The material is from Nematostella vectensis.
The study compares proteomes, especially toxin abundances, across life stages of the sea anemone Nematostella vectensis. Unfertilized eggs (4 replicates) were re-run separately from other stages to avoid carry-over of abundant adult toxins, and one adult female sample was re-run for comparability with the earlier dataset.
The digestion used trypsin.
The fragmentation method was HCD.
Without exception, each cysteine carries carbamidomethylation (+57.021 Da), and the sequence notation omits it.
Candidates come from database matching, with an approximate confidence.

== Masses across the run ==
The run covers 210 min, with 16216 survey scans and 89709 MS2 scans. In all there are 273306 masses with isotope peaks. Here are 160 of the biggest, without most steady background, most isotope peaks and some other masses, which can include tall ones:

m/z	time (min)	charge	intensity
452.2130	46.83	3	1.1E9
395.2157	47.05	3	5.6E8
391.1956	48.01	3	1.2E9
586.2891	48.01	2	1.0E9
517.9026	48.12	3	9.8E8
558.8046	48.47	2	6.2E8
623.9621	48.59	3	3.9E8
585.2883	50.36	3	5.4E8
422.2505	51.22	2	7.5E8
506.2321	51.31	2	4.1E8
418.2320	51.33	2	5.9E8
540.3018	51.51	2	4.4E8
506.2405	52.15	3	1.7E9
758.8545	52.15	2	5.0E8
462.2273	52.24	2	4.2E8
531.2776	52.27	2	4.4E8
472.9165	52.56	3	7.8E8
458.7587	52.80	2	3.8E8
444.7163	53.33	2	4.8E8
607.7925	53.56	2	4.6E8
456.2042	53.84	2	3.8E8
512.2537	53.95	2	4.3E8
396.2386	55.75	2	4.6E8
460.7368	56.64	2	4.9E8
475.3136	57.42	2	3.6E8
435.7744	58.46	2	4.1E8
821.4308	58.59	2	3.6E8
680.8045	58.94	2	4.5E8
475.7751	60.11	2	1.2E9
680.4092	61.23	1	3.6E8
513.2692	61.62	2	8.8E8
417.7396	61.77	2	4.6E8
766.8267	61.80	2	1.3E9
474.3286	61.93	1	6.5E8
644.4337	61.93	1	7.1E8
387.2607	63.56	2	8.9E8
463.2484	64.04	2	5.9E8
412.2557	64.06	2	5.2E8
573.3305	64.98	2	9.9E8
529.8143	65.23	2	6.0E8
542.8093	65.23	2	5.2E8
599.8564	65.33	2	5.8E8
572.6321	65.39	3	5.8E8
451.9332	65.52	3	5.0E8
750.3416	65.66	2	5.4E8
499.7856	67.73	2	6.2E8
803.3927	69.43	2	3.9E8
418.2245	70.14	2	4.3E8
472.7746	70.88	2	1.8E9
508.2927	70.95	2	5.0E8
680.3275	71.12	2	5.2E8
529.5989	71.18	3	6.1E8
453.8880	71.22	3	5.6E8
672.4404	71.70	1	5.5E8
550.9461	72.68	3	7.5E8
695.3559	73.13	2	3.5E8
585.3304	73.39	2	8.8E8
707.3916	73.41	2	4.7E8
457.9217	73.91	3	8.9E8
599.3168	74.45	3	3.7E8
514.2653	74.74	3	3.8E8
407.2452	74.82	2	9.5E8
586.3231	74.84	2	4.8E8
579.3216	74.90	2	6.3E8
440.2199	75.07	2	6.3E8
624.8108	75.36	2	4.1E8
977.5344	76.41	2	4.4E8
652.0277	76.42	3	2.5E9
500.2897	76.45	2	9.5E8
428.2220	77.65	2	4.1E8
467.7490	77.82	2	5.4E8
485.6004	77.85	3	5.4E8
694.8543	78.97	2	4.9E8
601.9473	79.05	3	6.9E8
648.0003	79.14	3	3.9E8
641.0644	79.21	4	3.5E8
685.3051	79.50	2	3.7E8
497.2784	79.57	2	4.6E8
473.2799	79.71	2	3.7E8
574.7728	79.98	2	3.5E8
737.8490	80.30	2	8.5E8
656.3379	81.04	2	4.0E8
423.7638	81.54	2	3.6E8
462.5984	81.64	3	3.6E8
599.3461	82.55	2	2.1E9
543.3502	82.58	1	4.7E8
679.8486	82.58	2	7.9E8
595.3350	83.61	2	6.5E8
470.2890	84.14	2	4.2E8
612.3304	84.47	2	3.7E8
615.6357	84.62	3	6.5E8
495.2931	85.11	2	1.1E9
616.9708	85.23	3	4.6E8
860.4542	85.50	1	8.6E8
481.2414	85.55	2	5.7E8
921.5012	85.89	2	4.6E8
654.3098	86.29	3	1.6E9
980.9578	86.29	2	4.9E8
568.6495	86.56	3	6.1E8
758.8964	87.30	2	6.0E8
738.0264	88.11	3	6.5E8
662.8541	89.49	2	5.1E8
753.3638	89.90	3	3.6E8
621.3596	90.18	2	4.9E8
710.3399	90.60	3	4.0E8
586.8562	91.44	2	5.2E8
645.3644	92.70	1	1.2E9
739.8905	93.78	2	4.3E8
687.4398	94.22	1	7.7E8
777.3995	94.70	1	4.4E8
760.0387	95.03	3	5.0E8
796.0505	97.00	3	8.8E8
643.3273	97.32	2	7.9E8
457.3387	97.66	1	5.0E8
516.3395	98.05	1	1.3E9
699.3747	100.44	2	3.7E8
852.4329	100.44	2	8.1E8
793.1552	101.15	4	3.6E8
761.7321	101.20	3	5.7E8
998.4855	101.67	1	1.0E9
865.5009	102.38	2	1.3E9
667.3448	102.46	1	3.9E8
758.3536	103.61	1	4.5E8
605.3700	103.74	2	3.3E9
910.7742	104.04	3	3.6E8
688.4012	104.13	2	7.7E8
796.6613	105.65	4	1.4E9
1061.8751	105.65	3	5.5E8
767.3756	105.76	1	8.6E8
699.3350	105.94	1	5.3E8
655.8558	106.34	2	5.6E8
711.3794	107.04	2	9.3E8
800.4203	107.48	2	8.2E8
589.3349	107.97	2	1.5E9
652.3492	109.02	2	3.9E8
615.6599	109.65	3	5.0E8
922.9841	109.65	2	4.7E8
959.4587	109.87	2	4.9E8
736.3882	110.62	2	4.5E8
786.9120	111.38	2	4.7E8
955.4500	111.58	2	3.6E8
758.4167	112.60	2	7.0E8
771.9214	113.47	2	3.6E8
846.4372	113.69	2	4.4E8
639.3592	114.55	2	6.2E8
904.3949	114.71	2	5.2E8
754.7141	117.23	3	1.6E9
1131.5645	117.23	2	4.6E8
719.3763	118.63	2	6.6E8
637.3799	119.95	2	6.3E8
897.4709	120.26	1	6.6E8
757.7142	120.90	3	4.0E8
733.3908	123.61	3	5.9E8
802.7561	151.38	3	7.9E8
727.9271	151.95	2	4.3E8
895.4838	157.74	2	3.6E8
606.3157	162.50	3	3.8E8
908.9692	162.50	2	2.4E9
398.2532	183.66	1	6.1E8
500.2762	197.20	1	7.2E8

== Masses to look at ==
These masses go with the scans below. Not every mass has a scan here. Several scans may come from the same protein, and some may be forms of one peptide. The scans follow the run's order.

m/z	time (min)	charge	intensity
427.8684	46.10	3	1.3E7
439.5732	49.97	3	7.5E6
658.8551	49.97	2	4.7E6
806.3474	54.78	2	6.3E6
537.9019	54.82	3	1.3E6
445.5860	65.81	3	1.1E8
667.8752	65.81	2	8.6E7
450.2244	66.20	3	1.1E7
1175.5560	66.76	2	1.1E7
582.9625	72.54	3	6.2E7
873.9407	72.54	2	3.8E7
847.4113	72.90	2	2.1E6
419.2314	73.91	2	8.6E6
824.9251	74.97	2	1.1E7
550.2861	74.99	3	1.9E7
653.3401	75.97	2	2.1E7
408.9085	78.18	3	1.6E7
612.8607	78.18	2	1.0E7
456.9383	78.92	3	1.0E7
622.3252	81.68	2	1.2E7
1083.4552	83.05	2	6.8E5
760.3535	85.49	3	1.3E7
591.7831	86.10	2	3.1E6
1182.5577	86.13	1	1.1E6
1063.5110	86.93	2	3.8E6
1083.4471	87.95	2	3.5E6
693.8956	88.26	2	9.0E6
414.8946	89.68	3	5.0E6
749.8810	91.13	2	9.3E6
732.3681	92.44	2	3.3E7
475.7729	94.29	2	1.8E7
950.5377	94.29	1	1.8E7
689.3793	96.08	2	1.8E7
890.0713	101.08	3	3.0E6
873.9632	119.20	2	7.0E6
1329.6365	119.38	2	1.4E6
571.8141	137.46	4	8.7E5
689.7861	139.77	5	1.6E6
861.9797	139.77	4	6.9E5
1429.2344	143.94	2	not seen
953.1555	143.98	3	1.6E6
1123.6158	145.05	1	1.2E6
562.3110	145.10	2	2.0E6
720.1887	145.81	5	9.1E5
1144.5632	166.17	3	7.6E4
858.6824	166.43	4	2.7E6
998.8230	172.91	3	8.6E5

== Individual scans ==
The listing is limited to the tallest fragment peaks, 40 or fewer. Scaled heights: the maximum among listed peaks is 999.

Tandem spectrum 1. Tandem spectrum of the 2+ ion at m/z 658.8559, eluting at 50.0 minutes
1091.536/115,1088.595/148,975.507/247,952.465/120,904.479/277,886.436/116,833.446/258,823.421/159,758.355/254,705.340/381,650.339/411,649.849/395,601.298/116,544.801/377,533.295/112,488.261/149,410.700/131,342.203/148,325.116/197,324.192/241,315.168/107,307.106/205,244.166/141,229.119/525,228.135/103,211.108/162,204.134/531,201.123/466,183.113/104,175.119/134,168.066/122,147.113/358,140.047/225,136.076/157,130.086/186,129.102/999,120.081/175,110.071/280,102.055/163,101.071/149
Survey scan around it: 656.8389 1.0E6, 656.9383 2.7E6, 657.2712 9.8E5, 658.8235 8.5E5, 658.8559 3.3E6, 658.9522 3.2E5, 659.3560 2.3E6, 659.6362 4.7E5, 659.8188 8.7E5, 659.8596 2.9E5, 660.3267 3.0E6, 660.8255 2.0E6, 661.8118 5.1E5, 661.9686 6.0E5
Fragment matches: 147.11 = y1+ +K, 204.13 = y2+ +G, 533.30 = y5+ +SLE, 705.34 = y7+ +GD, 833.45 = y8+ +K, 904.48 = y9+ +A, 975.51 = y10+ +A, 488.26 = y10++, 1088.60 = y11+ +L, 544.80 = y11++, 229.12 = b2+ +EV, 342.20 = b3+ +L, 129.10 = y1-H2O+, 130.09 = y1-NH3+, 315.17 = y3-H2O+, 211.11 = b2-H2O+, 324.19 = b3-H2O+, 102.06 = a1+, 201.12 = a2+, 649.85 = precursor-H2O++, 650.34 = precursor-NH3++
Call: EVLAAKGDSLEGK
Confidence: 0.99

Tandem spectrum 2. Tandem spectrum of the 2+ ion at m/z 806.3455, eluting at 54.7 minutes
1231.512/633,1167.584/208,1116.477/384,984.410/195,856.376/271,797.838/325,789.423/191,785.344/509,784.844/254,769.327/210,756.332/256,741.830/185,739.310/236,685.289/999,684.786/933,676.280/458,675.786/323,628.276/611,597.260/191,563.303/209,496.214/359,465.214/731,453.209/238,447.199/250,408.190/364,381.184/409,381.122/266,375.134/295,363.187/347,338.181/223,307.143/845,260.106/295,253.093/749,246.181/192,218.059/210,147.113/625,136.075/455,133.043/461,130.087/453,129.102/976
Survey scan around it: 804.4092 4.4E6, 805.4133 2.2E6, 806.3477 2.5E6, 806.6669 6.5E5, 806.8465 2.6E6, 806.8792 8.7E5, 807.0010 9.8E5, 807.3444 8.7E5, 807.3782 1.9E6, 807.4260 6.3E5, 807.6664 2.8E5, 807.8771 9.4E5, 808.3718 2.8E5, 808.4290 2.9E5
Fragment matches: 147.11 = y1+ +K, 307.14 = y2+ +C, 408.19 = y3+ +T, 465.21 = y4+ +G, 628.28 = y5+ +Y, 756.33 = y6+ +Q, 1116.48 = y9+ +TCV, 1231.51 = y10+ +D, 684.79 = y11++ +H, 381.18 = b3+ +[Carbamyl]-SIH, 496.21 = b4+ +D, 597.26 = b5+ +T, 984.41 = b8+ +CVQ, 129.10 = y1-H2O+, 130.09 = y1-NH3+, 447.20 = y4-H2O+, 739.31 = y6-NH3+, 675.79 = y11-H2O++, 676.28 = y11-NH3++, 797.84 = precursor-NH3++, 253.09 = int HD, 260.11 = int CV, 133.04 = C(cam) immonium, 136.08 = Y immonium, 685.29 = y11++ M+1
Call: [Carbamyl]-SIHDTCVQYGTCK
Confidence: 0.90

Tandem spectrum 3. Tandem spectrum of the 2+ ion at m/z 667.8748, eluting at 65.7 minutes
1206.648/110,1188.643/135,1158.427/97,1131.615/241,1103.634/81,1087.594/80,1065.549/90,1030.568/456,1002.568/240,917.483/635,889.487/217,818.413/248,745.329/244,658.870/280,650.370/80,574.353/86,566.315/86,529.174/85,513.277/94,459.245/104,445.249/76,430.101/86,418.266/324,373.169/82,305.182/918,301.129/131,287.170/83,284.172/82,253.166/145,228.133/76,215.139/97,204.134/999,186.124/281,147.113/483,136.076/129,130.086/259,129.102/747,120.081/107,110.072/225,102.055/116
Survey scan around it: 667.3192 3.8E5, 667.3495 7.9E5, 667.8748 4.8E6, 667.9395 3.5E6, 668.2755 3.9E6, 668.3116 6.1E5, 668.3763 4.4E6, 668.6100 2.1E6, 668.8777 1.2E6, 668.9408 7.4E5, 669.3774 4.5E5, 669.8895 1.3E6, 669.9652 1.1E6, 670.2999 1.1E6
Fragment matches: 147.11 = y1+ +K, 204.13 = y2+ +G, 305.18 = y3+ +T, 418.27 = y4+ +L, 574.35 = y6+ +GV, 1065.55 = y10+, 513.28 = b4+, 818.41 = b7+ +FTG, 917.48 = b8+ +V, 459.25 = b8++, 1030.57 = b9+ +L, 1131.62 = b10+ +T, 566.32 = b10++, 1188.64 = b11+ +G, 129.10 = y1-H2O+, 130.09 = y1-NH3+, 186.12 = y2-H2O+, 287.17 = y3-H2O+, 253.17 = b2-NH3+, 889.49 = a8+, 1002.57 = a9+, 658.87 = precursor-H2O++, 215.14 = int LT, 102.06 = E immonium, 120.08 = F immonium
Call: IRNEFTGVLTGK
Confidence: 0.99

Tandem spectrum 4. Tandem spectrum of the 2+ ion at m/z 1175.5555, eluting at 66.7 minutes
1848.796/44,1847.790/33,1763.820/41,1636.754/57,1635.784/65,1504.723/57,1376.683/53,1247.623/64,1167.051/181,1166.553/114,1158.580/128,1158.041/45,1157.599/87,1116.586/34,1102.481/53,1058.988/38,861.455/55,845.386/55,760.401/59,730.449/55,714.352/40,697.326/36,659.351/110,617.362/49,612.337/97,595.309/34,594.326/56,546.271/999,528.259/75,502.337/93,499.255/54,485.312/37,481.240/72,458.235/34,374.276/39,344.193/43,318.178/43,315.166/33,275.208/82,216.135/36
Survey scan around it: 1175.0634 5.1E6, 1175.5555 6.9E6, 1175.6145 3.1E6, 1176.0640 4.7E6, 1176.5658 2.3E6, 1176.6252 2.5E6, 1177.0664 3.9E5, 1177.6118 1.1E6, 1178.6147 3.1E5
Fragment matches: no ion series assigned
Call: none found

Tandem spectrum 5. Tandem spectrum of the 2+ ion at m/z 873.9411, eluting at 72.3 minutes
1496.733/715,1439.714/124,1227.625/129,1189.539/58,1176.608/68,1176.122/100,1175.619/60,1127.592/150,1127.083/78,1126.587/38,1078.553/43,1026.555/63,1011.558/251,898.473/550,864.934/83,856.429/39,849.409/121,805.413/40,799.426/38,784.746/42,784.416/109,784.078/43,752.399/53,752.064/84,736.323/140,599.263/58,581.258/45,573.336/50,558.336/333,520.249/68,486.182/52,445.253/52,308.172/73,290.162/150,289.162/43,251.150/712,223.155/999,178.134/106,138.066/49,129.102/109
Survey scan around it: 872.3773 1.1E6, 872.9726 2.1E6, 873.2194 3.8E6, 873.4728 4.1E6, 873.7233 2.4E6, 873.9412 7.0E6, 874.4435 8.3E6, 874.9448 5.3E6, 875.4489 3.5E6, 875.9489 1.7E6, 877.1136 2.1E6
Fragment matches: 289.16 = y3+ +GGR, 445.25 = y5+ +GV, 558.34 = y6+ +I, 898.47 = y10+, 1011.56 = y11+ +I, 1126.59 = y12+ +D, 1227.63 = y13+ +T, 1439.71 = y15+ +PD, 1496.73 = y16+ +G, 805.41 = y17++ +I, 251.15 = b2+ +HI, 308.17 = b3+ +G, 520.25 = b5+ +PD, 736.32 = b7+ +TD, 849.41 = b8+ +I, 1189.54 = b12+, 290.16 = b3-H2O+, 223.16 = a2+, 864.93 = precursor-H2O++
Call: HIGPDTDIPAGDIGVGGR
Confidence: 0.99

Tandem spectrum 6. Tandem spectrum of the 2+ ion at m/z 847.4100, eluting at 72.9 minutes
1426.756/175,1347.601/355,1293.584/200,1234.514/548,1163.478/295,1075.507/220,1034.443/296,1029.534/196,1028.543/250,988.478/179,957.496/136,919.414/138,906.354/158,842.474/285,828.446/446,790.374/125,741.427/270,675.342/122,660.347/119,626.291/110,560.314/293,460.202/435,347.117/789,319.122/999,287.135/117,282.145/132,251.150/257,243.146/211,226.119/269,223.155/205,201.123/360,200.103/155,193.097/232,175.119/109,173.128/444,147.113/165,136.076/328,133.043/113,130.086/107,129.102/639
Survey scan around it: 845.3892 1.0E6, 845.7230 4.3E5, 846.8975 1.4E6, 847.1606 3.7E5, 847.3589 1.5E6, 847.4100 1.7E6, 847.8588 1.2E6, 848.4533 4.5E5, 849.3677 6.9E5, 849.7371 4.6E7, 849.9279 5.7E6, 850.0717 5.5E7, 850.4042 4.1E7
Fragment matches: 147.11 = y1+ +K, 828.45 = y8+, 988.48 = y9+ +C, 1075.51 = y10+ +S, 1293.58 = y12+ +SM, 201.12 = b2+ +SI, 129.10 = y1-H2O+, 130.09 = y1-NH3+, 173.13 = a2+, 226.12 = int PAG, 287.14 = int AQS, 133.04 = C(cam) immonium
Call: SIAQSMSCPAGEDVIK at M+1
Confidence: 0.90

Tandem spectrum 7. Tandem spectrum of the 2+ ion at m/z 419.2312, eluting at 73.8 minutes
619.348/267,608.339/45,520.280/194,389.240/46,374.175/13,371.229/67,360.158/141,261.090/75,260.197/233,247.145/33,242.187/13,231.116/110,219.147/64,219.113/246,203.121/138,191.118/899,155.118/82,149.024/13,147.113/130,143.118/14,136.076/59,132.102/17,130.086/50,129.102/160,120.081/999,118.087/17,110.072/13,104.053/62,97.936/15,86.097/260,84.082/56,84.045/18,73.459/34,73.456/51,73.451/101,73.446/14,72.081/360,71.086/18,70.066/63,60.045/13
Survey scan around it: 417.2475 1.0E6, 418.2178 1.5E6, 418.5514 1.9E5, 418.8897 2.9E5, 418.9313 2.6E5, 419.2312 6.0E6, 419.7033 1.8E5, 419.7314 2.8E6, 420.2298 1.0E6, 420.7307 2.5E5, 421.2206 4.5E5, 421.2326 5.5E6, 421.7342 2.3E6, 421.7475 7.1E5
Fragment matches: 147.11 = y1+ +K, 260.20 = y2+ +L, 389.24 = y3+ +E, 520.28 = y4+ +M, 619.35 = y5+ +V, 219.11 = b2+ +AF, 129.10 = y1-H2O+, 130.09 = y1-NH3+, 242.19 = y2-H2O+, 371.23 = y3-H2O+, 191.12 = a2+, 203.12 = int VM-CO, 231.12 = int VM, 247.15 = int FV, 261.09 = int ME, 360.16 = int VME, 374.18 = int MEL, 72.08 = V immonium, 84.05 = E-H2O immonium, 84.08 = K-NH3 immonium, 86.10 = L/I immonium, 104.05 = M immonium, 120.08 = F immonium
Call: AFVMELK
Confidence: 0.99

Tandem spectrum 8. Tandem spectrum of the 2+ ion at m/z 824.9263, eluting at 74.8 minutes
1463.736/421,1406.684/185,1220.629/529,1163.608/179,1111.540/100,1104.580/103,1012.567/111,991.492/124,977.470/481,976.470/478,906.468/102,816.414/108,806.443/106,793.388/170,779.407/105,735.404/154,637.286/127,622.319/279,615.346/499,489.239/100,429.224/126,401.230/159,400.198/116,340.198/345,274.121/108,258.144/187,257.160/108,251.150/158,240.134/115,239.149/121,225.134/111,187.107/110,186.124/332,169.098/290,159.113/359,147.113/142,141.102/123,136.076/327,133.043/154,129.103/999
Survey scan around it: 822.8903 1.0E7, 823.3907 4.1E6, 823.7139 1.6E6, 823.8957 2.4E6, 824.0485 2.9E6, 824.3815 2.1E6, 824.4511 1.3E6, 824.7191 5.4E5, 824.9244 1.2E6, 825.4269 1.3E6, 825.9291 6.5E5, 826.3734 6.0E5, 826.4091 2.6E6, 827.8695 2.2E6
Fragment matches: 637.29 = y6+, 793.39 = y7+ +R, 906.47 = y8+ +L, 1163.61 = y11+ +GSL, 1220.63 = y12+ +G, 1406.68 = y13+ +W, 1463.74 = y14+ +G, 186.12 = b2+ +GK, 429.22 = b4+ +GW, 1012.57 = b10+, 169.10 = b2-NH3+, 225.13 = b3-H2O+, 401.23 = a4+, 816.41 = precursor-NH3++, 240.13 = int GSL-H2O, 258.14 = int GSL, 136.08 = Y immonium
Call: GKGWGGSLLRPEATGY
Confidence: 0.90

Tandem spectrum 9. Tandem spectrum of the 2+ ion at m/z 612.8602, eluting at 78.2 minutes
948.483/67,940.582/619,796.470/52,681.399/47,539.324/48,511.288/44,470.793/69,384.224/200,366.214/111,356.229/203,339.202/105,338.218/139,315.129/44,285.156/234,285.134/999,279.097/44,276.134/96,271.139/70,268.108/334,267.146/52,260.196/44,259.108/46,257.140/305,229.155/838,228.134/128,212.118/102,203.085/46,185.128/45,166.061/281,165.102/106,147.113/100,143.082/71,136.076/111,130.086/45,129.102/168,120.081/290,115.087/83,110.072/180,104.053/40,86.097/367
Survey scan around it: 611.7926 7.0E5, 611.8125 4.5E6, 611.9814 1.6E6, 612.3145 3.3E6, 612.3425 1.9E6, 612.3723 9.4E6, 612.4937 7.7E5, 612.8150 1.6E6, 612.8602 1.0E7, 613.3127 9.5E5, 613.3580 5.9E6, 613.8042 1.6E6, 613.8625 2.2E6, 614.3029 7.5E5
Fragment matches: 147.11 = y1+ +K, 260.20 = y2+ +L, 940.58 = y9+, 470.79 = y9++, 539.32 = y10++ +H, 285.13 = b2+ +FH, 129.10 = y1-H2O+, 130.09 = y1-NH3+, 948.48 = b9-NH3+, 257.14 = a2+, 228.13 = int NL, 285.16 = int NLG, 384.22 = int VNLG, 511.29 = int PSVNL, 86.10 = L/I immonium, 110.07 = H immonium, 120.08 = F immonium
Call: FHPSVNLGILK
Confidence: 0.90

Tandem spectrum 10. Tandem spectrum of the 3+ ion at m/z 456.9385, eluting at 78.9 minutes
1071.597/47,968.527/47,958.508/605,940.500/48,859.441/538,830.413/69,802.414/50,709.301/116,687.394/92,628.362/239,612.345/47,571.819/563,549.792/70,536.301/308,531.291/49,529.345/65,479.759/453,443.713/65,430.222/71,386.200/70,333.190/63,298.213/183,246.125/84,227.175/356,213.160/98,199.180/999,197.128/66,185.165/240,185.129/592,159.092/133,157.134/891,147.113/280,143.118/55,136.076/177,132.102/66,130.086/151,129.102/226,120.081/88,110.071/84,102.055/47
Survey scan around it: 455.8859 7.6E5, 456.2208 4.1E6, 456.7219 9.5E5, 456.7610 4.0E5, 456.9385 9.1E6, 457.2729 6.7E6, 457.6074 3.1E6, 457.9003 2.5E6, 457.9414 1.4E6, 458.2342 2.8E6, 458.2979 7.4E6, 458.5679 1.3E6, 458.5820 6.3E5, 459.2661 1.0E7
Fragment matches: no ion series assigned
Call: unassigned

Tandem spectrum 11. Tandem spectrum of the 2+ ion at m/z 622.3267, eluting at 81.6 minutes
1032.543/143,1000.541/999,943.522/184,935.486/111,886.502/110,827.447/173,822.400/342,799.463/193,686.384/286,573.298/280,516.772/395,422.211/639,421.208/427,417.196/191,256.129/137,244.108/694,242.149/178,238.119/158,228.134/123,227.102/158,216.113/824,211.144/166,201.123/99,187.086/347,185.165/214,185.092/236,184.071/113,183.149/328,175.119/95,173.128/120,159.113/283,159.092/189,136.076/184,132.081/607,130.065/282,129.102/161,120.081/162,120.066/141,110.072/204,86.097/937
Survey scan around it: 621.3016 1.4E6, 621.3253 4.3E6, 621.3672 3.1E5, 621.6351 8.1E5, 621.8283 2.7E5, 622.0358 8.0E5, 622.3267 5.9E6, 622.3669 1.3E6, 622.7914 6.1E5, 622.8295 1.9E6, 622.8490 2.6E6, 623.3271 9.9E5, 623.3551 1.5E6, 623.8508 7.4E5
Fragment matches: 120.07 = y1+ +T, 417.20 = y4+ +PEA, 573.30 = y5+ +R, 686.38 = y6+ +L, 799.46 = y7+ +L, 886.50 = y8+ +S, 943.52 = y9+ +G, 1000.54 = y10+ +G, 244.11 = b2+ +GW, 827.45 = b8+, 216.11 = a2+, 173.13 = int SL-CO, 201.12 = int SL, 227.10 = int PE, 86.10 = L/I immonium, 159.09 = W immonium
Call: GWGGSLLRPEAT
Confidence: 0.99

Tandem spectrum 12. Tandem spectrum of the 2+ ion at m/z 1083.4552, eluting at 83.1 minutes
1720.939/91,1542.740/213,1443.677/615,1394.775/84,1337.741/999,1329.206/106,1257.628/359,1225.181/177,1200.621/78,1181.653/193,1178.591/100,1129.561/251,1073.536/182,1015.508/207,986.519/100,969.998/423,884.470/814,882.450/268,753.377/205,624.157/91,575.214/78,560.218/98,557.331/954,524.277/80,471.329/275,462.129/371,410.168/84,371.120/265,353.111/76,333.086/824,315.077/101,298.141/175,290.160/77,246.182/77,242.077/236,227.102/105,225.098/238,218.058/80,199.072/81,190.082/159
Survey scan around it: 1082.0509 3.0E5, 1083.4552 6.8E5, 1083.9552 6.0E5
Fragment matches: 557.33 = y5+, 884.47 = y8+ +PTE, 1015.51 = y9+ +M, 1129.56 = y10+ +N, 1257.63 = y12+ +GA, 1443.68 = y14+ +GE, 1542.74 = y15+ +V, 333.09 = b3+ +N[Deamidated]GC, 624.16 = b5+ +MC, 315.08 = b3-H2O+, 218.06 = int GC, 227.10 = int EP, 298.14 = int PEA
Call: N[Deamidated]GCMCVGEGANMPTEPEAIK
Confidence: 0.90

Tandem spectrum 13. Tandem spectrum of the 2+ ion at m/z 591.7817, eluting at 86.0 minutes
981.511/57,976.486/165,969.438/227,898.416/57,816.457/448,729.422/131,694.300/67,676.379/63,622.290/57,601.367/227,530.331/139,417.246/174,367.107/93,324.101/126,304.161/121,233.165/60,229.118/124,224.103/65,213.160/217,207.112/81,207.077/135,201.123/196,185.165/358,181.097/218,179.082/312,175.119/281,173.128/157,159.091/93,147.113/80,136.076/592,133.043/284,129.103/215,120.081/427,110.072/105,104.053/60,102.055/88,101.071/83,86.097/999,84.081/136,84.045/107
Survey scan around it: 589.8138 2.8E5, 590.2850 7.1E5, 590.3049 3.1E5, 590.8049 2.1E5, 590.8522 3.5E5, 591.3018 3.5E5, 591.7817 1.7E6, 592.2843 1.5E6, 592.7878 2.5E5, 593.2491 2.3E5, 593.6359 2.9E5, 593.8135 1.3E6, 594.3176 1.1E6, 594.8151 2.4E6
Fragment matches: 175.12 = y1+ +R, 304.16 = y2+ +E, 417.25 = y3+ +L, 530.33 = y4+ +L, 601.37 = y5+ +A, 729.42 = y6+ +Q, 816.46 = y7+ +S, 976.49 = y8+ +C, 207.08 = b1+ +[Carbamyl]-Y, 367.11 = b2+ +C, 179.08 = a1+, 84.05 = E-H2O immonium, 86.10 = L/I immonium, 101.07 = Q immonium, 102.06 = E immonium, 133.04 = C(cam) immonium, 136.08 = Y immonium
Call: [Carbamyl]-YCSQALLER
Confidence: 0.90

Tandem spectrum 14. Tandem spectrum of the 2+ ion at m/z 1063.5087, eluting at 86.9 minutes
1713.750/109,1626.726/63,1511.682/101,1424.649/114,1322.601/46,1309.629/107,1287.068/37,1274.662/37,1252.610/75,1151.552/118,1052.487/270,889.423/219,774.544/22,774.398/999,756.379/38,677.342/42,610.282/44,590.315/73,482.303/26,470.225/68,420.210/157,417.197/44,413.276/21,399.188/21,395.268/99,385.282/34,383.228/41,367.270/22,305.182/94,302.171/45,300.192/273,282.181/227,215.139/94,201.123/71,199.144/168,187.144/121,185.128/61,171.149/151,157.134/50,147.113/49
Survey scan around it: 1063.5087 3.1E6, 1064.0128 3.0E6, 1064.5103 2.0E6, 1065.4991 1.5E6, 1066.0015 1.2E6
Fragment matches: 147.11 = y1+ +K, 305.18 = y3+ +SA, 420.21 = y4+ +D, 590.32 = y6+ +GI, 677.34 = y7+ +S, 774.40 = y8+ +P, 889.42 = y9+ +D, 1052.49 = y10+ +Y, 1151.55 = y11+ +V, 1252.61 = y12+ +T, 1309.63 = y13+ +G, 1424.65 = y14+ +N[Deamidated], 1511.68 = y15+ +S, 1626.73 = y16+ +D, 1713.75 = y17+ +S, 199.14 = b2+ +VV, 300.19 = b3+ +T, 413.28 = b4+ +L, 201.12 = y2-NH3+, 756.38 = y8-H2O+, 282.18 = b3-H2O+, 395.27 = b4-H2O+, 482.30 = b5-H2O+, 171.15 = a2+, 385.28 = a4+, 187.14 = int TL-CO, 215.14 = int TL, 302.17 = int TLS, 417.20 = int TLSD, 470.23 = int PSGID
Call: VVTLSDSN[Deamidated]GTVYDPSGIDSAK
Confidence: 0.99

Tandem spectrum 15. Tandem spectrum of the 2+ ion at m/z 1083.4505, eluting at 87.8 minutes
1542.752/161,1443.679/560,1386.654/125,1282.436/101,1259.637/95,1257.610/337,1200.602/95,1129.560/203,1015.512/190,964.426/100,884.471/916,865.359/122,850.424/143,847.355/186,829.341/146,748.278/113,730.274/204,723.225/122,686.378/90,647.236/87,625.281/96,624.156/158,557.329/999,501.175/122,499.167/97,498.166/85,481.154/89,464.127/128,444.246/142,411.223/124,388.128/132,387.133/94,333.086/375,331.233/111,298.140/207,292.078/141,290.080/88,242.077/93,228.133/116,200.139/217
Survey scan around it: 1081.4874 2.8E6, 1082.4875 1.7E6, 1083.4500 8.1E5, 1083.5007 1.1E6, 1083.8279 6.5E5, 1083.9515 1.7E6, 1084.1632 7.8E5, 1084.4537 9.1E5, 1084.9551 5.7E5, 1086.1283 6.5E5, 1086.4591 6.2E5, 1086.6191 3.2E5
Same precursor as scan 12, but 5 min later. The peaks in common include scan 12's b5+, y5+, y8+, y9+, y10+, y12+, y14+ and y15+.
Fragment matches: 331.23 = y3+ +AIK, 557.33 = y5+ +PE, 686.38 = y6+ +E, 884.47 = y8+ +PT, 1015.51 = y9+ +M, 1129.56 = y10+ +N, 1200.60 = y11+ +A, 1257.61 = y12+ +G, 1386.65 = y13+ +E, 1443.68 = y14+ +G, 1542.75 = y15+ +V, 333.09 = b3+ +N[Deamidated]GC, 464.13 = b4+ +M, 624.16 = b5+ +C, 723.23 = b6+ +V, 1282.44 = b12+, 292.08 = int CM, 298.14 = int PEA, 411.22 = int PEAI, 625.28 = int PTEPEA
Call: N[Deamidated]GCMCVGEGANMPTEPEAIK
Confidence: 0.98

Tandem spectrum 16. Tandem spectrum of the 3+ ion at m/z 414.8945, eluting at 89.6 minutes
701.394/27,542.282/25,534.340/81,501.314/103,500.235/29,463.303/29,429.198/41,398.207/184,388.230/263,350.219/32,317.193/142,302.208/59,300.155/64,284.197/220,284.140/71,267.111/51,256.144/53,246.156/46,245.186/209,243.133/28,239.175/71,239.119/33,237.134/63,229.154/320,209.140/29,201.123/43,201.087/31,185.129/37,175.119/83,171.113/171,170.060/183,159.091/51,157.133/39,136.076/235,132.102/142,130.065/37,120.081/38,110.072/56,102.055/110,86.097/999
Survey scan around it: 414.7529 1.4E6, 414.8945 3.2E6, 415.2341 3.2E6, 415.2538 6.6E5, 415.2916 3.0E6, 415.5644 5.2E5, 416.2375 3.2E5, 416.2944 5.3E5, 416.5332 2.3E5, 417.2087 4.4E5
Fragment matches: no ion series assigned
Call: none found

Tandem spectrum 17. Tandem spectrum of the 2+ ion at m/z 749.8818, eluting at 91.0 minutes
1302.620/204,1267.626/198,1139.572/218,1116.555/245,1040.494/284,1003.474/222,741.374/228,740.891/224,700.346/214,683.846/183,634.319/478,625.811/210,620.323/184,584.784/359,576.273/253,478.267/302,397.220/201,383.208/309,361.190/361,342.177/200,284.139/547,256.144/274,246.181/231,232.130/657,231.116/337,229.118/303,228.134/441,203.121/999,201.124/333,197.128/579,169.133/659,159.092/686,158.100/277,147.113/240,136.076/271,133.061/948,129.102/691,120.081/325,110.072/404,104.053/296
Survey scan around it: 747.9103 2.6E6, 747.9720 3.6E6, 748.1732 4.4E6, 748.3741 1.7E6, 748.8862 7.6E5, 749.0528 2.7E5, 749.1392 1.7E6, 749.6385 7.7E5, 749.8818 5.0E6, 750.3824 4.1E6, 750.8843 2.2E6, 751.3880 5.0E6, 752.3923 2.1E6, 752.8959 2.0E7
Fragment matches: 133.06 = y1+ +N, 232.13 = y2+ +V, 1003.47 = y9+, 1116.56 = y10+ +L, 1302.62 = y11+ +W, 700.35 = y12++ +P, 197.13 = b2+ +VP, 383.21 = b3+ +W, 1040.49 = b9+, 1139.57 = b10+ +V, 1267.63 = b11+ +Q, 634.32 = b11++, 683.85 = b12++ +V, 342.18 = y3-H2O+, 625.81 = b11-NH3++, 169.13 = a2+, 741.37 = precursor-NH3++, 201.12 = int LD-CO, 228.13 = int VQ, 229.12 = int LD, 256.14 = int PW-CO, 284.14 = int PW, 397.22 = int PWL, 159.09 = W immonium
Call: VPWLDDKGEVQVN
Confidence: 0.99

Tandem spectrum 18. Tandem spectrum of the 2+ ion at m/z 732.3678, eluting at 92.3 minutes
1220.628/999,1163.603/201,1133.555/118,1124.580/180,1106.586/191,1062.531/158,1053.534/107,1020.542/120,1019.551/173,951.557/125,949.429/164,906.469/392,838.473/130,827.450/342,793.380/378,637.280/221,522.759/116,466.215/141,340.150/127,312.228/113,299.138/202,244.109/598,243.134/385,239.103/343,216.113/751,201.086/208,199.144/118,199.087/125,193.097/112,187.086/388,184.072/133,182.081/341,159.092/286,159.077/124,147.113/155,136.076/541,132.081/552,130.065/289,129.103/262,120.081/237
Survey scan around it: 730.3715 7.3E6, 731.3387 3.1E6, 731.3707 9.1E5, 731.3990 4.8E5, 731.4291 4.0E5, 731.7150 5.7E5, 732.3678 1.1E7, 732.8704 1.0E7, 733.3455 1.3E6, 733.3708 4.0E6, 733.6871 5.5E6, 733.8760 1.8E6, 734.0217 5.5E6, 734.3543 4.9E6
Compared with scan 8, this peptide measures about 185.12 Da lighter. Shared peaks include that scan's y6+, y7+, y8+, y11+ and y12+. Shifted by that mass: that scan's b4+ to 244.11 (b2+ here), b10+ to 827.45 (b8+ here).
Fragment matches: 182.08 = y1+ +Y, 239.10 = y2+ +G, 340.15 = y3+ +T, 637.28 = y6+ +PEA, 793.38 = y7+ +R, 906.47 = y8+ +L, 1019.55 = y9+ +L, 1106.59 = y10+ +S, 1163.60 = y11+ +G, 1220.63 = y12+ +G, 244.11 = b2+ +GW, 827.45 = b8+, 1053.53 = b10+ +PE, 1124.58 = b11+ +A, 216.11 = a2+, 159.08 = int TG, 201.09 = int EA, 136.08 = Y immonium, 159.09 = W immonium
Call: GWGGSLLRPEATGY
Confidence: 0.99

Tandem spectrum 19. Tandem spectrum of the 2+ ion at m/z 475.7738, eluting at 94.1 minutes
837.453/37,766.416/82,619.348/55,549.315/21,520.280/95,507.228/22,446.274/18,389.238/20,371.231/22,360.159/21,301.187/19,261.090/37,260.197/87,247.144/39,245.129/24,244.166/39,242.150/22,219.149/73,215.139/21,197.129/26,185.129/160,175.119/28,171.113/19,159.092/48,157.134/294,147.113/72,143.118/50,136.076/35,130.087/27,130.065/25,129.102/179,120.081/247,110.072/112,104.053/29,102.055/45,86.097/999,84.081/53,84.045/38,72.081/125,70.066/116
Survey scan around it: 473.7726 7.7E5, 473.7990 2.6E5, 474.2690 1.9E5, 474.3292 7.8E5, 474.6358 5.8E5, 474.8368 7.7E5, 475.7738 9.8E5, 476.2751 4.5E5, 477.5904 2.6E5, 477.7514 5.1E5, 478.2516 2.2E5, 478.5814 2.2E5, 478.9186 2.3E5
Against scan 7, the neutral mass is about 113.09 Da heavier. Shared peaks include that scan's y1+, y2+, y3+, y4+ and y5+.
Fragment matches: 147.11 = y1+ +K, 260.20 = y2+ +L, 389.24 = y3+ +E, 520.28 = y4+ +M, 619.35 = y5+ +V, 766.42 = y6+ +F, 837.45 = y7+ +A, 185.13 = b2+ +LA, 129.10 = y1-H2O+, 130.09 = y1-NH3+, 371.23 = y3-H2O+, 157.13 = a2+, 219.15 = int FV-CO, 247.14 = int FV, 261.09 = int ME, 360.16 = int VME, 507.23 = int FVME, 72.08 = V immonium, 84.05 = E-H2O immonium, 84.08 = K-NH3 immonium, 86.10 = L/I immonium, 102.06 = E immonium, 104.05 = M immonium, 120.08 = F immonium
Call: LAFVMELK
Confidence: 0.99

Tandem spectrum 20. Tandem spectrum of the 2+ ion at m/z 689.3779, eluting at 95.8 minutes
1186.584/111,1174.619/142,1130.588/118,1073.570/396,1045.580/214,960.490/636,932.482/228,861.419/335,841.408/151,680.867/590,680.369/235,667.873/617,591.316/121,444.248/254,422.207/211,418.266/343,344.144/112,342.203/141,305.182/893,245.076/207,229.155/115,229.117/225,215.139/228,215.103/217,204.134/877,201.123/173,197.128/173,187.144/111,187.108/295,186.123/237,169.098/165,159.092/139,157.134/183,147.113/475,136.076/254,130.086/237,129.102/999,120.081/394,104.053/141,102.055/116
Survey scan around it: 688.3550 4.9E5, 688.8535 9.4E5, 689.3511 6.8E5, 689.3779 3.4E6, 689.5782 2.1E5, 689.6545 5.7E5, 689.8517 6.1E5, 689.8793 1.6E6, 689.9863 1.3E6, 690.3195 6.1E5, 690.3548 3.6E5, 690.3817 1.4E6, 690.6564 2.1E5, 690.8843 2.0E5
Fragment matches: 147.11 = y1+ +K, 204.13 = y2+ +G, 305.18 = y3+ +T, 418.27 = y4+ +L, 861.42 = b7+, 960.49 = b8+ +V, 1073.57 = b9+ +L, 1174.62 = b10+ +T, 130.09 = y1-NH3+, 186.12 = y2-H2O+, 187.11 = y2-NH3+, 422.21 = b7-H2O++, 129.10 = a1+, 1045.58 = a9+, 680.37 = precursor-H2O++, 680.87 = precursor-NH3++, 187.14 = int LT-CO, 197.13 = int LT-H2O, 215.14 = int LT, 102.06 = E immonium, 120.08 = F immonium
Call: [Carbamyl]-IRNEFTGVLTGK
Confidence: 0.25
Runners-up: anything else - 0.75

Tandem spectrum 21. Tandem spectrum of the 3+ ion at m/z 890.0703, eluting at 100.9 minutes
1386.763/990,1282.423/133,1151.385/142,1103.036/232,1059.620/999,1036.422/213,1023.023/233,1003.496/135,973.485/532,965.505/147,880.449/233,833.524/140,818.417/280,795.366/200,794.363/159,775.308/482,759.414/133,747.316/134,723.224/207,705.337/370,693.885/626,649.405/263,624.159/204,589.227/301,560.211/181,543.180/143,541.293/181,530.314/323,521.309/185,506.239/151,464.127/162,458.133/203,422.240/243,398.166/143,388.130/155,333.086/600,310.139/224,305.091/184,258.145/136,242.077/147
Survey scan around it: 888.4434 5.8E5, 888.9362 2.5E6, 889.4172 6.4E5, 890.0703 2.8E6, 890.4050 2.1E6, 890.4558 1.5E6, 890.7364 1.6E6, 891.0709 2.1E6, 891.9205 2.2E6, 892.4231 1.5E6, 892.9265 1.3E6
Relative to scan 12, the neutral mass is about 502.29 Da heavier. Shared peaks include scan 12's b3+ and b5+. Moved by the same mass: that scan's y5+ to 1059.62 (y9+ here), y8+ to 1386.76 (y12+ here).
Fragment matches: 422.24 = y3+ +FQK, 521.31 = y4+ +V, 649.41 = y5+ +K, 833.52 = y7+ +AI, 1059.62 = y9+ +PE, 530.31 = y9++, 1386.76 = y12+ +PTE, 693.89 = y12++, 759.41 = y13++ +M, 880.45 = y16++ +GAN, 973.49 = y18++ +GE, 1023.02 = y19++ +V, 1103.04 = y20++ +C, 333.09 = b3+ +N[Deamidated]GC, 464.13 = b4+ +M, 624.16 = b5+ +C, 723.22 = b6+ +V, 1151.39 = b11+, 1282.42 = b12+ +M, 258.15 = y2-NH3+, 305.09 = a3+
Call: N[Deamidated]GCMCVGEGANMPTEPEAIKVFQK
Confidence: 0.98

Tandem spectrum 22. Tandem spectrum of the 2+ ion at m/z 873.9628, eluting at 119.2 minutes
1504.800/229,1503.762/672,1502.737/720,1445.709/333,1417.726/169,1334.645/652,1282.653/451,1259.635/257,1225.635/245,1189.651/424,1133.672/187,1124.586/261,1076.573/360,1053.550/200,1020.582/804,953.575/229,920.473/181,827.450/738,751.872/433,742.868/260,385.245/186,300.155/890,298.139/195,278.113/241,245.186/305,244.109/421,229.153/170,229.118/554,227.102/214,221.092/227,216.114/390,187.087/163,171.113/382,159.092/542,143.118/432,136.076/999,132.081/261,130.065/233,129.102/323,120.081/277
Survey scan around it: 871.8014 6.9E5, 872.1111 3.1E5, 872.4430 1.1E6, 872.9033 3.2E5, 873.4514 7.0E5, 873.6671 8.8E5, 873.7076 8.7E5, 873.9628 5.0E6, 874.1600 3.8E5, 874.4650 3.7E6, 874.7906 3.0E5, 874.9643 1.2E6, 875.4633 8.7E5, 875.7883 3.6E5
Against scan 18, this peptide measures about 283.19 Da heavier. Shared peaks include that scan's b2+, b8+, b10+ and b11+. Moved by the same mass: that scan's y6+ to 920.47 (y9+ here), y7+ to 1076.57 (y10+ here), y8+ to 1189.65 (y11+ here).
Fragment matches: 245.19 = y2+ +LL, 920.47 = y9+, 1076.57 = y10+ +R, 1189.65 = y11+ +L, 244.11 = b2+ +GW, 827.45 = b8+, 1053.55 = b10+ +PE, 1124.59 = b11+ +A, 1225.64 = b12+ +T, 1282.65 = b13+ +G, 1445.71 = b14+ +Y, 1502.74 = b15+ +G, 751.87 = b15++, 742.87 = b15-H2O++, 216.11 = a2+, 1417.73 = a14+, 143.12 = int GL-CO, 171.11 = int GL, 221.09 = int GY, 227.10 = int PE, 278.11 = int GYG, 298.14 = int PEA, 136.08 = Y immonium, 159.09 = W immonium
Call: GWGGSLLRPEATGYGLL
Confidence: 0.99

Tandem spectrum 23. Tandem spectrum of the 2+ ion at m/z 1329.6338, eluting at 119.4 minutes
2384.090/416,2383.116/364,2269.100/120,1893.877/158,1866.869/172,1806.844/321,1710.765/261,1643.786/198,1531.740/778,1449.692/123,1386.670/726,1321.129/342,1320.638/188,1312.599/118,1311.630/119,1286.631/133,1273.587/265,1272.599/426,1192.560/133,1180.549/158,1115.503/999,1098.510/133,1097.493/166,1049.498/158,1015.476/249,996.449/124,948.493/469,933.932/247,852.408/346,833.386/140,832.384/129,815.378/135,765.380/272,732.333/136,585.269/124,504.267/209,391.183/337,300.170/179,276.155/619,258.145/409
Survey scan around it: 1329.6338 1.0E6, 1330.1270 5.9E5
Fragment matches: 276.16 = y2+ +EK, 391.18 = y3+ +D, 504.27 = y4+ +I, 765.38 = y7+ +GGF, 852.41 = y8+ +S, 1015.48 = y9+ +Y, 1272.60 = y11+ +WA, 1710.77 = y15+, 1866.87 = y16+ +R, 933.93 = y16++, 1098.51 = y19++ +TLD, 300.17 = b2+ +LW, 948.49 = b7+, 1386.67 = b11+, 1643.79 = b13+ +WA, 1806.84 = b14+ +Y, 1893.88 = b15+ +S, 2383.12 = b20+, 258.15 = y2-H2O+, 1320.64 = precursor-H2O++, 1321.13 = precursor-NH3++
Call: LWYTLDRPPEDWAYSGGFIDEK
Confidence: 0.99

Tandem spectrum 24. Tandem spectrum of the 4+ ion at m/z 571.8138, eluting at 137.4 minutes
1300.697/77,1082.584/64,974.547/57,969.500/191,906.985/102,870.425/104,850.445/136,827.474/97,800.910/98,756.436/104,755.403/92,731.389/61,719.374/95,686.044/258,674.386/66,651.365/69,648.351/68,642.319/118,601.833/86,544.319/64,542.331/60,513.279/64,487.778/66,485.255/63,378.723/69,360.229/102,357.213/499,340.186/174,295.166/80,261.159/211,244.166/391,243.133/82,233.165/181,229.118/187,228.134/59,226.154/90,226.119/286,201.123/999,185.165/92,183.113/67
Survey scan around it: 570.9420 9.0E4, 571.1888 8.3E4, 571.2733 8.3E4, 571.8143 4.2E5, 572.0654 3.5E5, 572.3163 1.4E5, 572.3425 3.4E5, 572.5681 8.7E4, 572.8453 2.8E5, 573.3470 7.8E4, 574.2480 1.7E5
Fragment matches: 244.17 = y2+ +PK, 756.44 = y6+, 378.72 = y6++, 827.47 = y7+ +A, 974.55 = y8+ +F, 487.78 = y8++, 544.32 = y9++ +L, 601.83 = y10++ +D, 651.37 = y11++ +V, 648.35 = y16+++, 686.04 = y17+++ +L, 229.12 = b2+ +DI, 870.43 = b7+, 1082.58 = b9+ +IV, 226.15 = y2-H2O+, 201.12 = a2+, 228.13 = int LN, 233.17 = int LF-CO, 243.13 = int EI, 261.16 = int LF, 513.28 = int LNRE
Call: DILNREEIVDLFAHYVLPK
Confidence: 0.99

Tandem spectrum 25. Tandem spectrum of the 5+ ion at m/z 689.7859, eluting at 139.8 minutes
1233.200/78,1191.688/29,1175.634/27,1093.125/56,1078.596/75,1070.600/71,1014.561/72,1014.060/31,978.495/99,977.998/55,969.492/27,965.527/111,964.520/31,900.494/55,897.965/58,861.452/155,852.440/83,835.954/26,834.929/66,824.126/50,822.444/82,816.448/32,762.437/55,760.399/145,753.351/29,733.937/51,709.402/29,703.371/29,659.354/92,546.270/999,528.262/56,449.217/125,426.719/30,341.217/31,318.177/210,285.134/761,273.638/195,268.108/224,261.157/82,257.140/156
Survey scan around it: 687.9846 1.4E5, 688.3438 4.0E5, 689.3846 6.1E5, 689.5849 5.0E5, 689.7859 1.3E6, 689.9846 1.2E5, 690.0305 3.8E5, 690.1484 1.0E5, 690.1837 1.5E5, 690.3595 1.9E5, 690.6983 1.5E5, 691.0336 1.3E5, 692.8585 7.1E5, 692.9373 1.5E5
Fragment matches: 261.16 = y3+ +GGK, 318.18 = y4+ +G, 449.22 = y5+ +M, 546.27 = y6+ +P, 273.64 = y6++, 659.35 = y7+ +L, 760.40 = y8+ +T, 861.45 = y9+ +T, 285.13 = b2+ +FH, 852.44 = b8+, 426.72 = b8++, 965.53 = b9+ +I, 1078.60 = b10+ +L, 733.94 = b13++ +KFL, 762.44 = b14++ +G, 900.49 = b16++ +FE, 964.52 = b17++ +Q, 1014.06 = b18++ +V, 1070.60 = b19++ +L, 1191.69 = b21++ +KN, 257.14 = a2+, 341.22 = int QVL, 1014.56 = b18++ M+1
Call: FHPSVNLGILKFLGFEQVLKNSLTTLPMGGGK at M+2
Confidence: 0.95

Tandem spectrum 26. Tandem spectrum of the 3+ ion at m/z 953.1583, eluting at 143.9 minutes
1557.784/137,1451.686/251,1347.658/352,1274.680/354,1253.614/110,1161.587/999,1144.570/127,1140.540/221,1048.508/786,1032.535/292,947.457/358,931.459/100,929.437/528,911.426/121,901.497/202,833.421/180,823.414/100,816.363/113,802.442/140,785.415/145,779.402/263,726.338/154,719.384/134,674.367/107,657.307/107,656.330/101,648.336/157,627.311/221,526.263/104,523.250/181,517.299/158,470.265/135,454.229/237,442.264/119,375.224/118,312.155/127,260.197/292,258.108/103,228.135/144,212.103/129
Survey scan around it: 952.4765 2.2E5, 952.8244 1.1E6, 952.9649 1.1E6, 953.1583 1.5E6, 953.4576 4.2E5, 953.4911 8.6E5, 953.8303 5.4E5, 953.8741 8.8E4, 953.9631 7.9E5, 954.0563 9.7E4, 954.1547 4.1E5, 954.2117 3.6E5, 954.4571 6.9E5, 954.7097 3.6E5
Fragment matches: 260.20 = y2+ +LK, 517.30 = y4+ +QE, 648.34 = y5+ +M, 719.38 = y6+ +A, 833.42 = y7+ +N, 947.46 = y8+ +N, 1048.51 = y9+ +T, 1161.59 = y10+ +L, 1274.68 = y11+ +I, 470.27 = b5+, 656.33 = b7+ +GE, 816.36 = b8+ +C, 929.44 = b9+ +L, 1140.54 = b11+ +PN, 1253.61 = b12+ +L, 1144.57 = y10-NH3+, 911.43 = b9-H2O+, 1451.69 = b14-H2O+, 442.26 = a5+, 212.10 = int PN, 228.14 = int NL, 258.11 = int QE, 454.23 = int PNLE
Call: VAEGLGECLPNLESIILTNNAMQELK at M+1
Confidence: 0.99

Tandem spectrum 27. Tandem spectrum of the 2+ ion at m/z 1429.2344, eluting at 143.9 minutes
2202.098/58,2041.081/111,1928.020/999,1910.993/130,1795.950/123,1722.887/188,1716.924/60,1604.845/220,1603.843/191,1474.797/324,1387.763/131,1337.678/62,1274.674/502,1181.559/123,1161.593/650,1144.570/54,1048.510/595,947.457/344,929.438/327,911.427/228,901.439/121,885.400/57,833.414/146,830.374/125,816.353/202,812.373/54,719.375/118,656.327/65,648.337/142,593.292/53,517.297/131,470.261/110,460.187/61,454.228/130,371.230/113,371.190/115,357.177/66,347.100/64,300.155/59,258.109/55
Fragment matches: 517.30 = y4+, 648.34 = y5+ +M, 719.38 = y6+ +A, 833.41 = y7+ +N, 947.46 = y8+ +N, 1048.51 = y9+ +T, 1161.59 = y10+ +L, 1274.67 = y11+ +I, 1387.76 = y12+ +I, 1474.80 = y13+ +S, 1603.84 = y14+ +E, 1716.92 = y15+ +L, 1928.02 = y17+ +PN, 2041.08 = y18+ +L, 300.16 = b3+ +VAE, 357.18 = b4+ +G, 470.26 = b5+ +L, 656.33 = b7+ +GE, 816.35 = b8+ +C, 929.44 = b9+ +L, 371.23 = y3-H2O+, 1144.57 = y10-NH3+, 1910.99 = y17-NH3+, 911.43 = b9-H2O+, 901.44 = a9+, 258.11 = int QE, 347.10 = int GEC, 371.19 = int QEL, 454.23 = int PNLE, 460.19 = int LGEC, 1604.85 = y14+ M+1
Call: VAEGLGECLPNLESIILTNNAMQELK at M+1
Confidence: 0.99

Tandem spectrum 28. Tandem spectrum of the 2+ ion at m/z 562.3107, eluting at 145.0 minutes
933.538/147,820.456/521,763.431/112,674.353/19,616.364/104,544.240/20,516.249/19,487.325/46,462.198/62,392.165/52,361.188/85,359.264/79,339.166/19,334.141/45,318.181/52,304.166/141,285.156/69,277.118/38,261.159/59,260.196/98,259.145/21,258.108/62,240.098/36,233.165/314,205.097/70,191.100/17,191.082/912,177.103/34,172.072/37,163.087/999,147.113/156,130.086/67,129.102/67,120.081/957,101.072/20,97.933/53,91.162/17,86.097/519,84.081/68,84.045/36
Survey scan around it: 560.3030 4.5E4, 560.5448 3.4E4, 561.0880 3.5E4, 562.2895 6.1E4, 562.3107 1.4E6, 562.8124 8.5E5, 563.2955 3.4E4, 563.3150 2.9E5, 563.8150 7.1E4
Fragment matches: 147.11 = y1+ +K, 260.20 = y2+ +L, 359.26 = y3+ +V, 487.33 = y4+ +Q, 616.36 = y5+ +E, 763.43 = y6+ +F, 820.46 = y7+ +G, 933.54 = y8+ +L, 191.08 = b1+ +[Carbamyl]-F, 304.17 = b2+ +L, 361.19 = b3+ +G, 129.10 = y1-H2O+, 130.09 = y1-NH3+, 163.09 = a1+, 177.10 = int GF-CO, 205.10 = int GF, 240.10 = int EQ-H2O, 258.11 = int EQ, 277.12 = int FE, 318.18 = int LGF, 334.14 = int GFE, 462.20 = int GFEQ, 84.05 = E-H2O immonium, 84.08 = K-NH3 immonium, 86.10 = L/I immonium, 101.07 = Q immonium, 120.08 = F immonium
Call: [Carbamyl]-FLGFEQVLK
Confidence: 0.90

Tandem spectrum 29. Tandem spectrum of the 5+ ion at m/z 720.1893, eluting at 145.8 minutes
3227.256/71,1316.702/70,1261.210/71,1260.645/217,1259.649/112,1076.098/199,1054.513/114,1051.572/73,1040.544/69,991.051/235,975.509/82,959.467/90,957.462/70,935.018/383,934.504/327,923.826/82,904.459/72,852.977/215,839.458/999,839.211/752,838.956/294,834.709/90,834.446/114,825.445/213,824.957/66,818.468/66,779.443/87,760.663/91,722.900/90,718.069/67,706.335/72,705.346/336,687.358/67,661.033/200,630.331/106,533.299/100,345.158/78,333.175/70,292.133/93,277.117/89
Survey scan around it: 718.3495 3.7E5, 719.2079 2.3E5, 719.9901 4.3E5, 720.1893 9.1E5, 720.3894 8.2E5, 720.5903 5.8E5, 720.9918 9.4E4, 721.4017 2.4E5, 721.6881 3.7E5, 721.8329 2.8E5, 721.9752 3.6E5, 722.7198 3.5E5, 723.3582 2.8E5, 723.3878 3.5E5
Fragment matches: 333.18 = y3+ +EGK, 705.35 = y7+, 904.46 = y9+ +AK, 975.51 = y10+ +A, 1316.70 = y13+ +EVL, 722.90 = y14++ +K, 779.44 = y15++ +I, 852.98 = y16++ +F, 934.50 = y17++ +Y, 991.05 = y18++ +L, 661.03 = y18+++, 1076.10 = y20++ +GL, 923.83 = y26+++
Call: GWGGSLLRPEATGYGLLYFIKEVLAAKGDSLEGK at M+1
Confidence: 0.90

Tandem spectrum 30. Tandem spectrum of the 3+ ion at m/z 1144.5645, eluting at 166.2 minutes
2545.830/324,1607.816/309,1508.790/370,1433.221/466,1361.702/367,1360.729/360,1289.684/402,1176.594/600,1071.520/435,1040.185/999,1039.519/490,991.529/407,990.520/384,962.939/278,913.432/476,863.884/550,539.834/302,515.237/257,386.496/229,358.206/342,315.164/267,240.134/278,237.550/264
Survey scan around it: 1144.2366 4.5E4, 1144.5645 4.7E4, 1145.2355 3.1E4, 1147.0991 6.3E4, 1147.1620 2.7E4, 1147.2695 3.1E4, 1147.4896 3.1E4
Fragment matches: 358.21 = y3+ +NPK, 990.52 = y8+, 1176.59 = y9+ +W, 1289.68 = y10+ +I, 1360.73 = y11+ +A, 315.16 = b3+ +AKD, 863.88 = b15++, 913.43 = b16++ +V, 962.94 = b17++ +V, 991.53 = y8+ M+1
Call: AKDPQESEFHQ[Deamidated]AVEEVVFAIWDFLKENPK
Confidence: 0.50
Runners-up: AKDPQ[Deamidated]ESEFHQAVEEVVFAIWDFLKENPK - 0.30; anything else - 0.20

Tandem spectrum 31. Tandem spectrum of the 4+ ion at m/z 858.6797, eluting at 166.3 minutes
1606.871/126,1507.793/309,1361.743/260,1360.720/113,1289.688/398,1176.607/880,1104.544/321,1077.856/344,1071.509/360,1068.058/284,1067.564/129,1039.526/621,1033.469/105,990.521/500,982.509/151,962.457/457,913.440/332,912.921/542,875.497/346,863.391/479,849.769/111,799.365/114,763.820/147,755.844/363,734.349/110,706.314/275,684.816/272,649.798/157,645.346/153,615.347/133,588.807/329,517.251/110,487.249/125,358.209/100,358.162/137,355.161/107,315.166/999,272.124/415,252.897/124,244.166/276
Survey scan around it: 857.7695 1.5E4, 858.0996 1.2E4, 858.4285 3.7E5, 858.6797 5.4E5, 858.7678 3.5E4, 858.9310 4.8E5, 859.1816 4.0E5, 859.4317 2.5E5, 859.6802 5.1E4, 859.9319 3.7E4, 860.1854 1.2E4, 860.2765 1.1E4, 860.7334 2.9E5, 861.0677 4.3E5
Fragment matches: 244.17 = y2+ +PK, 358.21 = y3+ +N, 487.25 = y4+ +E, 615.35 = y5+ +K, 875.50 = y7+ +FL, 990.52 = y8+ +D, 1176.61 = y9+ +W, 588.81 = y9++, 1289.69 = y10+ +I, 645.35 = y10++, 1360.72 = y11+ +A, 1507.79 = y12+ +F, 1606.87 = y13+ +V, 982.51 = y16++ +EEV, 1067.56 = y18++ +AV, 1039.53 = y26+++, 1077.86 = y27+++ +D, 315.17 = b3+ +AKD, 684.82 = b12++, 734.35 = b13++ +V, 863.39 = b15++ +EE, 912.92 = b16++ +V, 962.46 = b17++ +V, 1071.51 = b19++ +FA, 355.16 = int PQE, 358.16 = int VEE, 1068.06 = y18++ M+1
Call: AKDPQESEFHQAVEEVVFAIWDFLKENPK at M+1
Confidence: 0.99

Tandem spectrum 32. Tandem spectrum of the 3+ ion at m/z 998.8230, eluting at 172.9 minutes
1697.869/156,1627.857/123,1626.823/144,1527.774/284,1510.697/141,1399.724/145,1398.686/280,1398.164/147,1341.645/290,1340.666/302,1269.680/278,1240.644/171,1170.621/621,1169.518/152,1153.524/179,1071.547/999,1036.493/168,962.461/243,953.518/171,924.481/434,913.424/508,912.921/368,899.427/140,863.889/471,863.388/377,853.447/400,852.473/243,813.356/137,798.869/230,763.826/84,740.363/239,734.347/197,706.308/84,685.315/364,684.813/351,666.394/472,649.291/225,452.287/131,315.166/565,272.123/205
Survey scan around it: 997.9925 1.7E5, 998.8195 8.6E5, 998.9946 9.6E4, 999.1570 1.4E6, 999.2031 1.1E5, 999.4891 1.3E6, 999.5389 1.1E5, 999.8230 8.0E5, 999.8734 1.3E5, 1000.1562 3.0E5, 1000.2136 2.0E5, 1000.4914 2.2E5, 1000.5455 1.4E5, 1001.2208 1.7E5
Fragment matches: 740.36 = y5+, 853.45 = y6+ +I, 924.48 = y7+ +A, 1071.55 = y8+ +F, 1170.62 = y9+ +V, 1269.68 = y10+ +V, 1527.77 = y12+ +EE, 1626.82 = y13+ +V, 1697.87 = y14+ +A, 1340.67 = y22++, 1398.16 = y23++ +D, 315.17 = b3+ +AKD, 1169.52 = b10+, 649.29 = b11++ +Q, 684.81 = b12++ +A, 734.35 = b13++ +V, 798.87 = b14++ +E, 863.39 = b15++ +E, 912.92 = b16++ +V, 962.46 = b17++ +V, 685.32 = b12++ M+1, 863.89 = b15++ M+1, 913.42 = b16++ M+1
Call: AKDPQESEFHQAVEEVVFAIW[Dioxidation]DFLK
Confidence: 0.85
Runners-up: anything else - 0.15

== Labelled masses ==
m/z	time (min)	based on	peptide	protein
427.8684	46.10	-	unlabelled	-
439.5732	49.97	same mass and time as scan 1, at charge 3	EVLAAKGDSLEGK	Glutamate dehydrogenase (A7SE06)
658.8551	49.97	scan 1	EVLAAKGDSLEGK	Glutamate dehydrogenase (A7SE06)
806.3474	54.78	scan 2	[Carbamyl]-SIHDTCVQYGTCK	Glutamate dehydrogenase (A7SE06)
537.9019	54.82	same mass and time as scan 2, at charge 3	[Carbamyl]-SIHDTCVQYGTCK	Glutamate dehydrogenase (A7SE06)
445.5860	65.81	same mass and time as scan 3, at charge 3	IRNEFTGVLTGK	Glutamate dehydrogenase (A7SE06)
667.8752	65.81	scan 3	IRNEFTGVLTGK	Glutamate dehydrogenase (A7SE06)
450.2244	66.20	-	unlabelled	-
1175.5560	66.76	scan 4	unlabelled	-
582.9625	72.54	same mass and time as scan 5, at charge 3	HIGPDTDIPAGDIGVGGR	Glutamate dehydrogenase (A7SE06)
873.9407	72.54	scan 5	HIGPDTDIPAGDIGVGGR	Glutamate dehydrogenase (A7SE06)
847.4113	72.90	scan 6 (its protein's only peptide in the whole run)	SIAQSMSCPAGEDVIK at M+1	Carboxylic ester hydrolase (A7SBD9) (rests on one peptide)
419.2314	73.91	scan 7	AFVMELK	Glutamate dehydrogenase (A7SE06)
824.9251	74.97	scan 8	GKGWGGSLLRPEATGY	Glutamate dehydrogenase (A7SE06)
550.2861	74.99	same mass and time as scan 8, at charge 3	GKGWGGSLLRPEATGY	Glutamate dehydrogenase (A7SE06)
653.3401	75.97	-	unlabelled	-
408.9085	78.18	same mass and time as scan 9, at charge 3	FHPSVNLGILK	Glutamate dehydrogenase (A7SE06)
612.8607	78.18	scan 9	FHPSVNLGILK	Glutamate dehydrogenase (A7SE06)
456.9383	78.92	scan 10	unlabelled	-
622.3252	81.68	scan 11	GWGGSLLRPEAT	Glutamate dehydrogenase (A7SE06)
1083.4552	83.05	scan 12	N[Deamidated]GCMCVGEGANMPTEPEAIK	Glutamate dehydrogenase (A7SE06)
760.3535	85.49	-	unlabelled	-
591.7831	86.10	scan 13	[Carbamyl]-YCSQALLER	Glutamate dehydrogenase (A7SE06)
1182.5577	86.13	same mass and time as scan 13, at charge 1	[Carbamyl]-YCSQALLER	Glutamate dehydrogenase (A7SE06)
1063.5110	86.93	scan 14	VVTLSDSN[Deamidated]GTVYDPSGIDSAK	Glutamate dehydrogenase (A7SE06)
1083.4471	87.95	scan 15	N[Deamidated]GCMCVGEGANMPTEPEAIK	Glutamate dehydrogenase (A7SE06)
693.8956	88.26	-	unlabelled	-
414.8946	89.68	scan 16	unlabelled	-
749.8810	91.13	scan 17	VPWLDDKGEVQVN	Glutamate dehydrogenase (A7SE06)
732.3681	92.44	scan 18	GWGGSLLRPEATGY	Glutamate dehydrogenase (A7SE06)
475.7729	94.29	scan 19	LAFVMELK	Glutamate dehydrogenase (A7SE06)
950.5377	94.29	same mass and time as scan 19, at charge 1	LAFVMELK	Glutamate dehydrogenase (A7SE06)
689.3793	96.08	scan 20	[Carbamyl]-IRNEFTGVLTGK (only a guess)	Glutamate dehydrogenase (A7SE06), if the peptide is right
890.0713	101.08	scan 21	N[Deamidated]GCMCVGEGANMPTEPEAIKVFQK	Glutamate dehydrogenase (A7SE06)
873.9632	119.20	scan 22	GWGGSLLRPEATGYGLL	Glutamate dehydrogenase (A7SE06)
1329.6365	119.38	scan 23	LWYTLDRPPEDWAYSGGFIDEK	NADH-cytochrome b5 reductase (A7S8X8)
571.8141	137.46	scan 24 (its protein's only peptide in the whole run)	DILNREEIVDLFAHYVLPK	BTB domain-containing protein (A7SCN2) (rests on one peptide)
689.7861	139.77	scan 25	FHPSVNLGILKFLGFEQVLKNSLTTLPMGGGK at M+2	Glutamate dehydrogenase (A7SE06)
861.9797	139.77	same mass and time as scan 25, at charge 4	FHPSVNLGILKFLGFEQVLKNSLTTLPMGGGK at M+2	Glutamate dehydrogenase (A7SE06)
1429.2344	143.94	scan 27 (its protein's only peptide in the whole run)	VAEGLGECLPNLESIILTNNAMQELK at M+1	U2A'/phosphoprotein 32 family A C-terminal domain-containing protein (A7RTT8) (rests on one peptide)
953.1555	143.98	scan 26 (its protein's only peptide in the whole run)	VAEGLGECLPNLESIILTNNAMQELK at M+1	U2A'/phosphoprotein 32 family A C-terminal domain-containing protein (A7RTT8) (rests on one peptide)
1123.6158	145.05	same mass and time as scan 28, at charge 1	[Carbamyl]-FLGFEQVLK	Glutamate dehydrogenase (A7SE06)
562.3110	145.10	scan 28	[Carbamyl]-FLGFEQVLK	Glutamate dehydrogenase (A7SE06)
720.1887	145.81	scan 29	GWGGSLLRPEATGYGLLYFIKEVLAAKGDSLEGK at M+1	Glutamate dehydrogenase (A7SE06)
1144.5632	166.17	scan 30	AKDPQESEFHQ[Deamidated]AVEEVVFAIWDFLKENPK (uncertain)	Glutamate dehydrogenase (A7SE06), if the peptide is right
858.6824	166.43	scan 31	AKDPQESEFHQAVEEVVFAIWDFLKENPK at M+1	Glutamate dehydrogenase (A7SE06)
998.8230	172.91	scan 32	AKDPQESEFHQAVEEVVFAIW[Dioxidation]DFLK	Glutamate dehydrogenase (A7SE06)

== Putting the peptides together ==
- Scans 1, 2, 3, 5, 7, 8, 9, 11, 12, 13, 14, 15, 17, 18, 19, 21, 22, 25, 28, 29, 31 and 32: 21 peptides of Glutamate dehydrogenase (NEMVEDRAFT_v1g169502, A7SE06). These scans cover residues 17-54, 66-78, 98-129, 158-175, 187-234, 259-287, 339-362 and 409-421 of its 449 residues. Scans 20 and 30 may belong here too.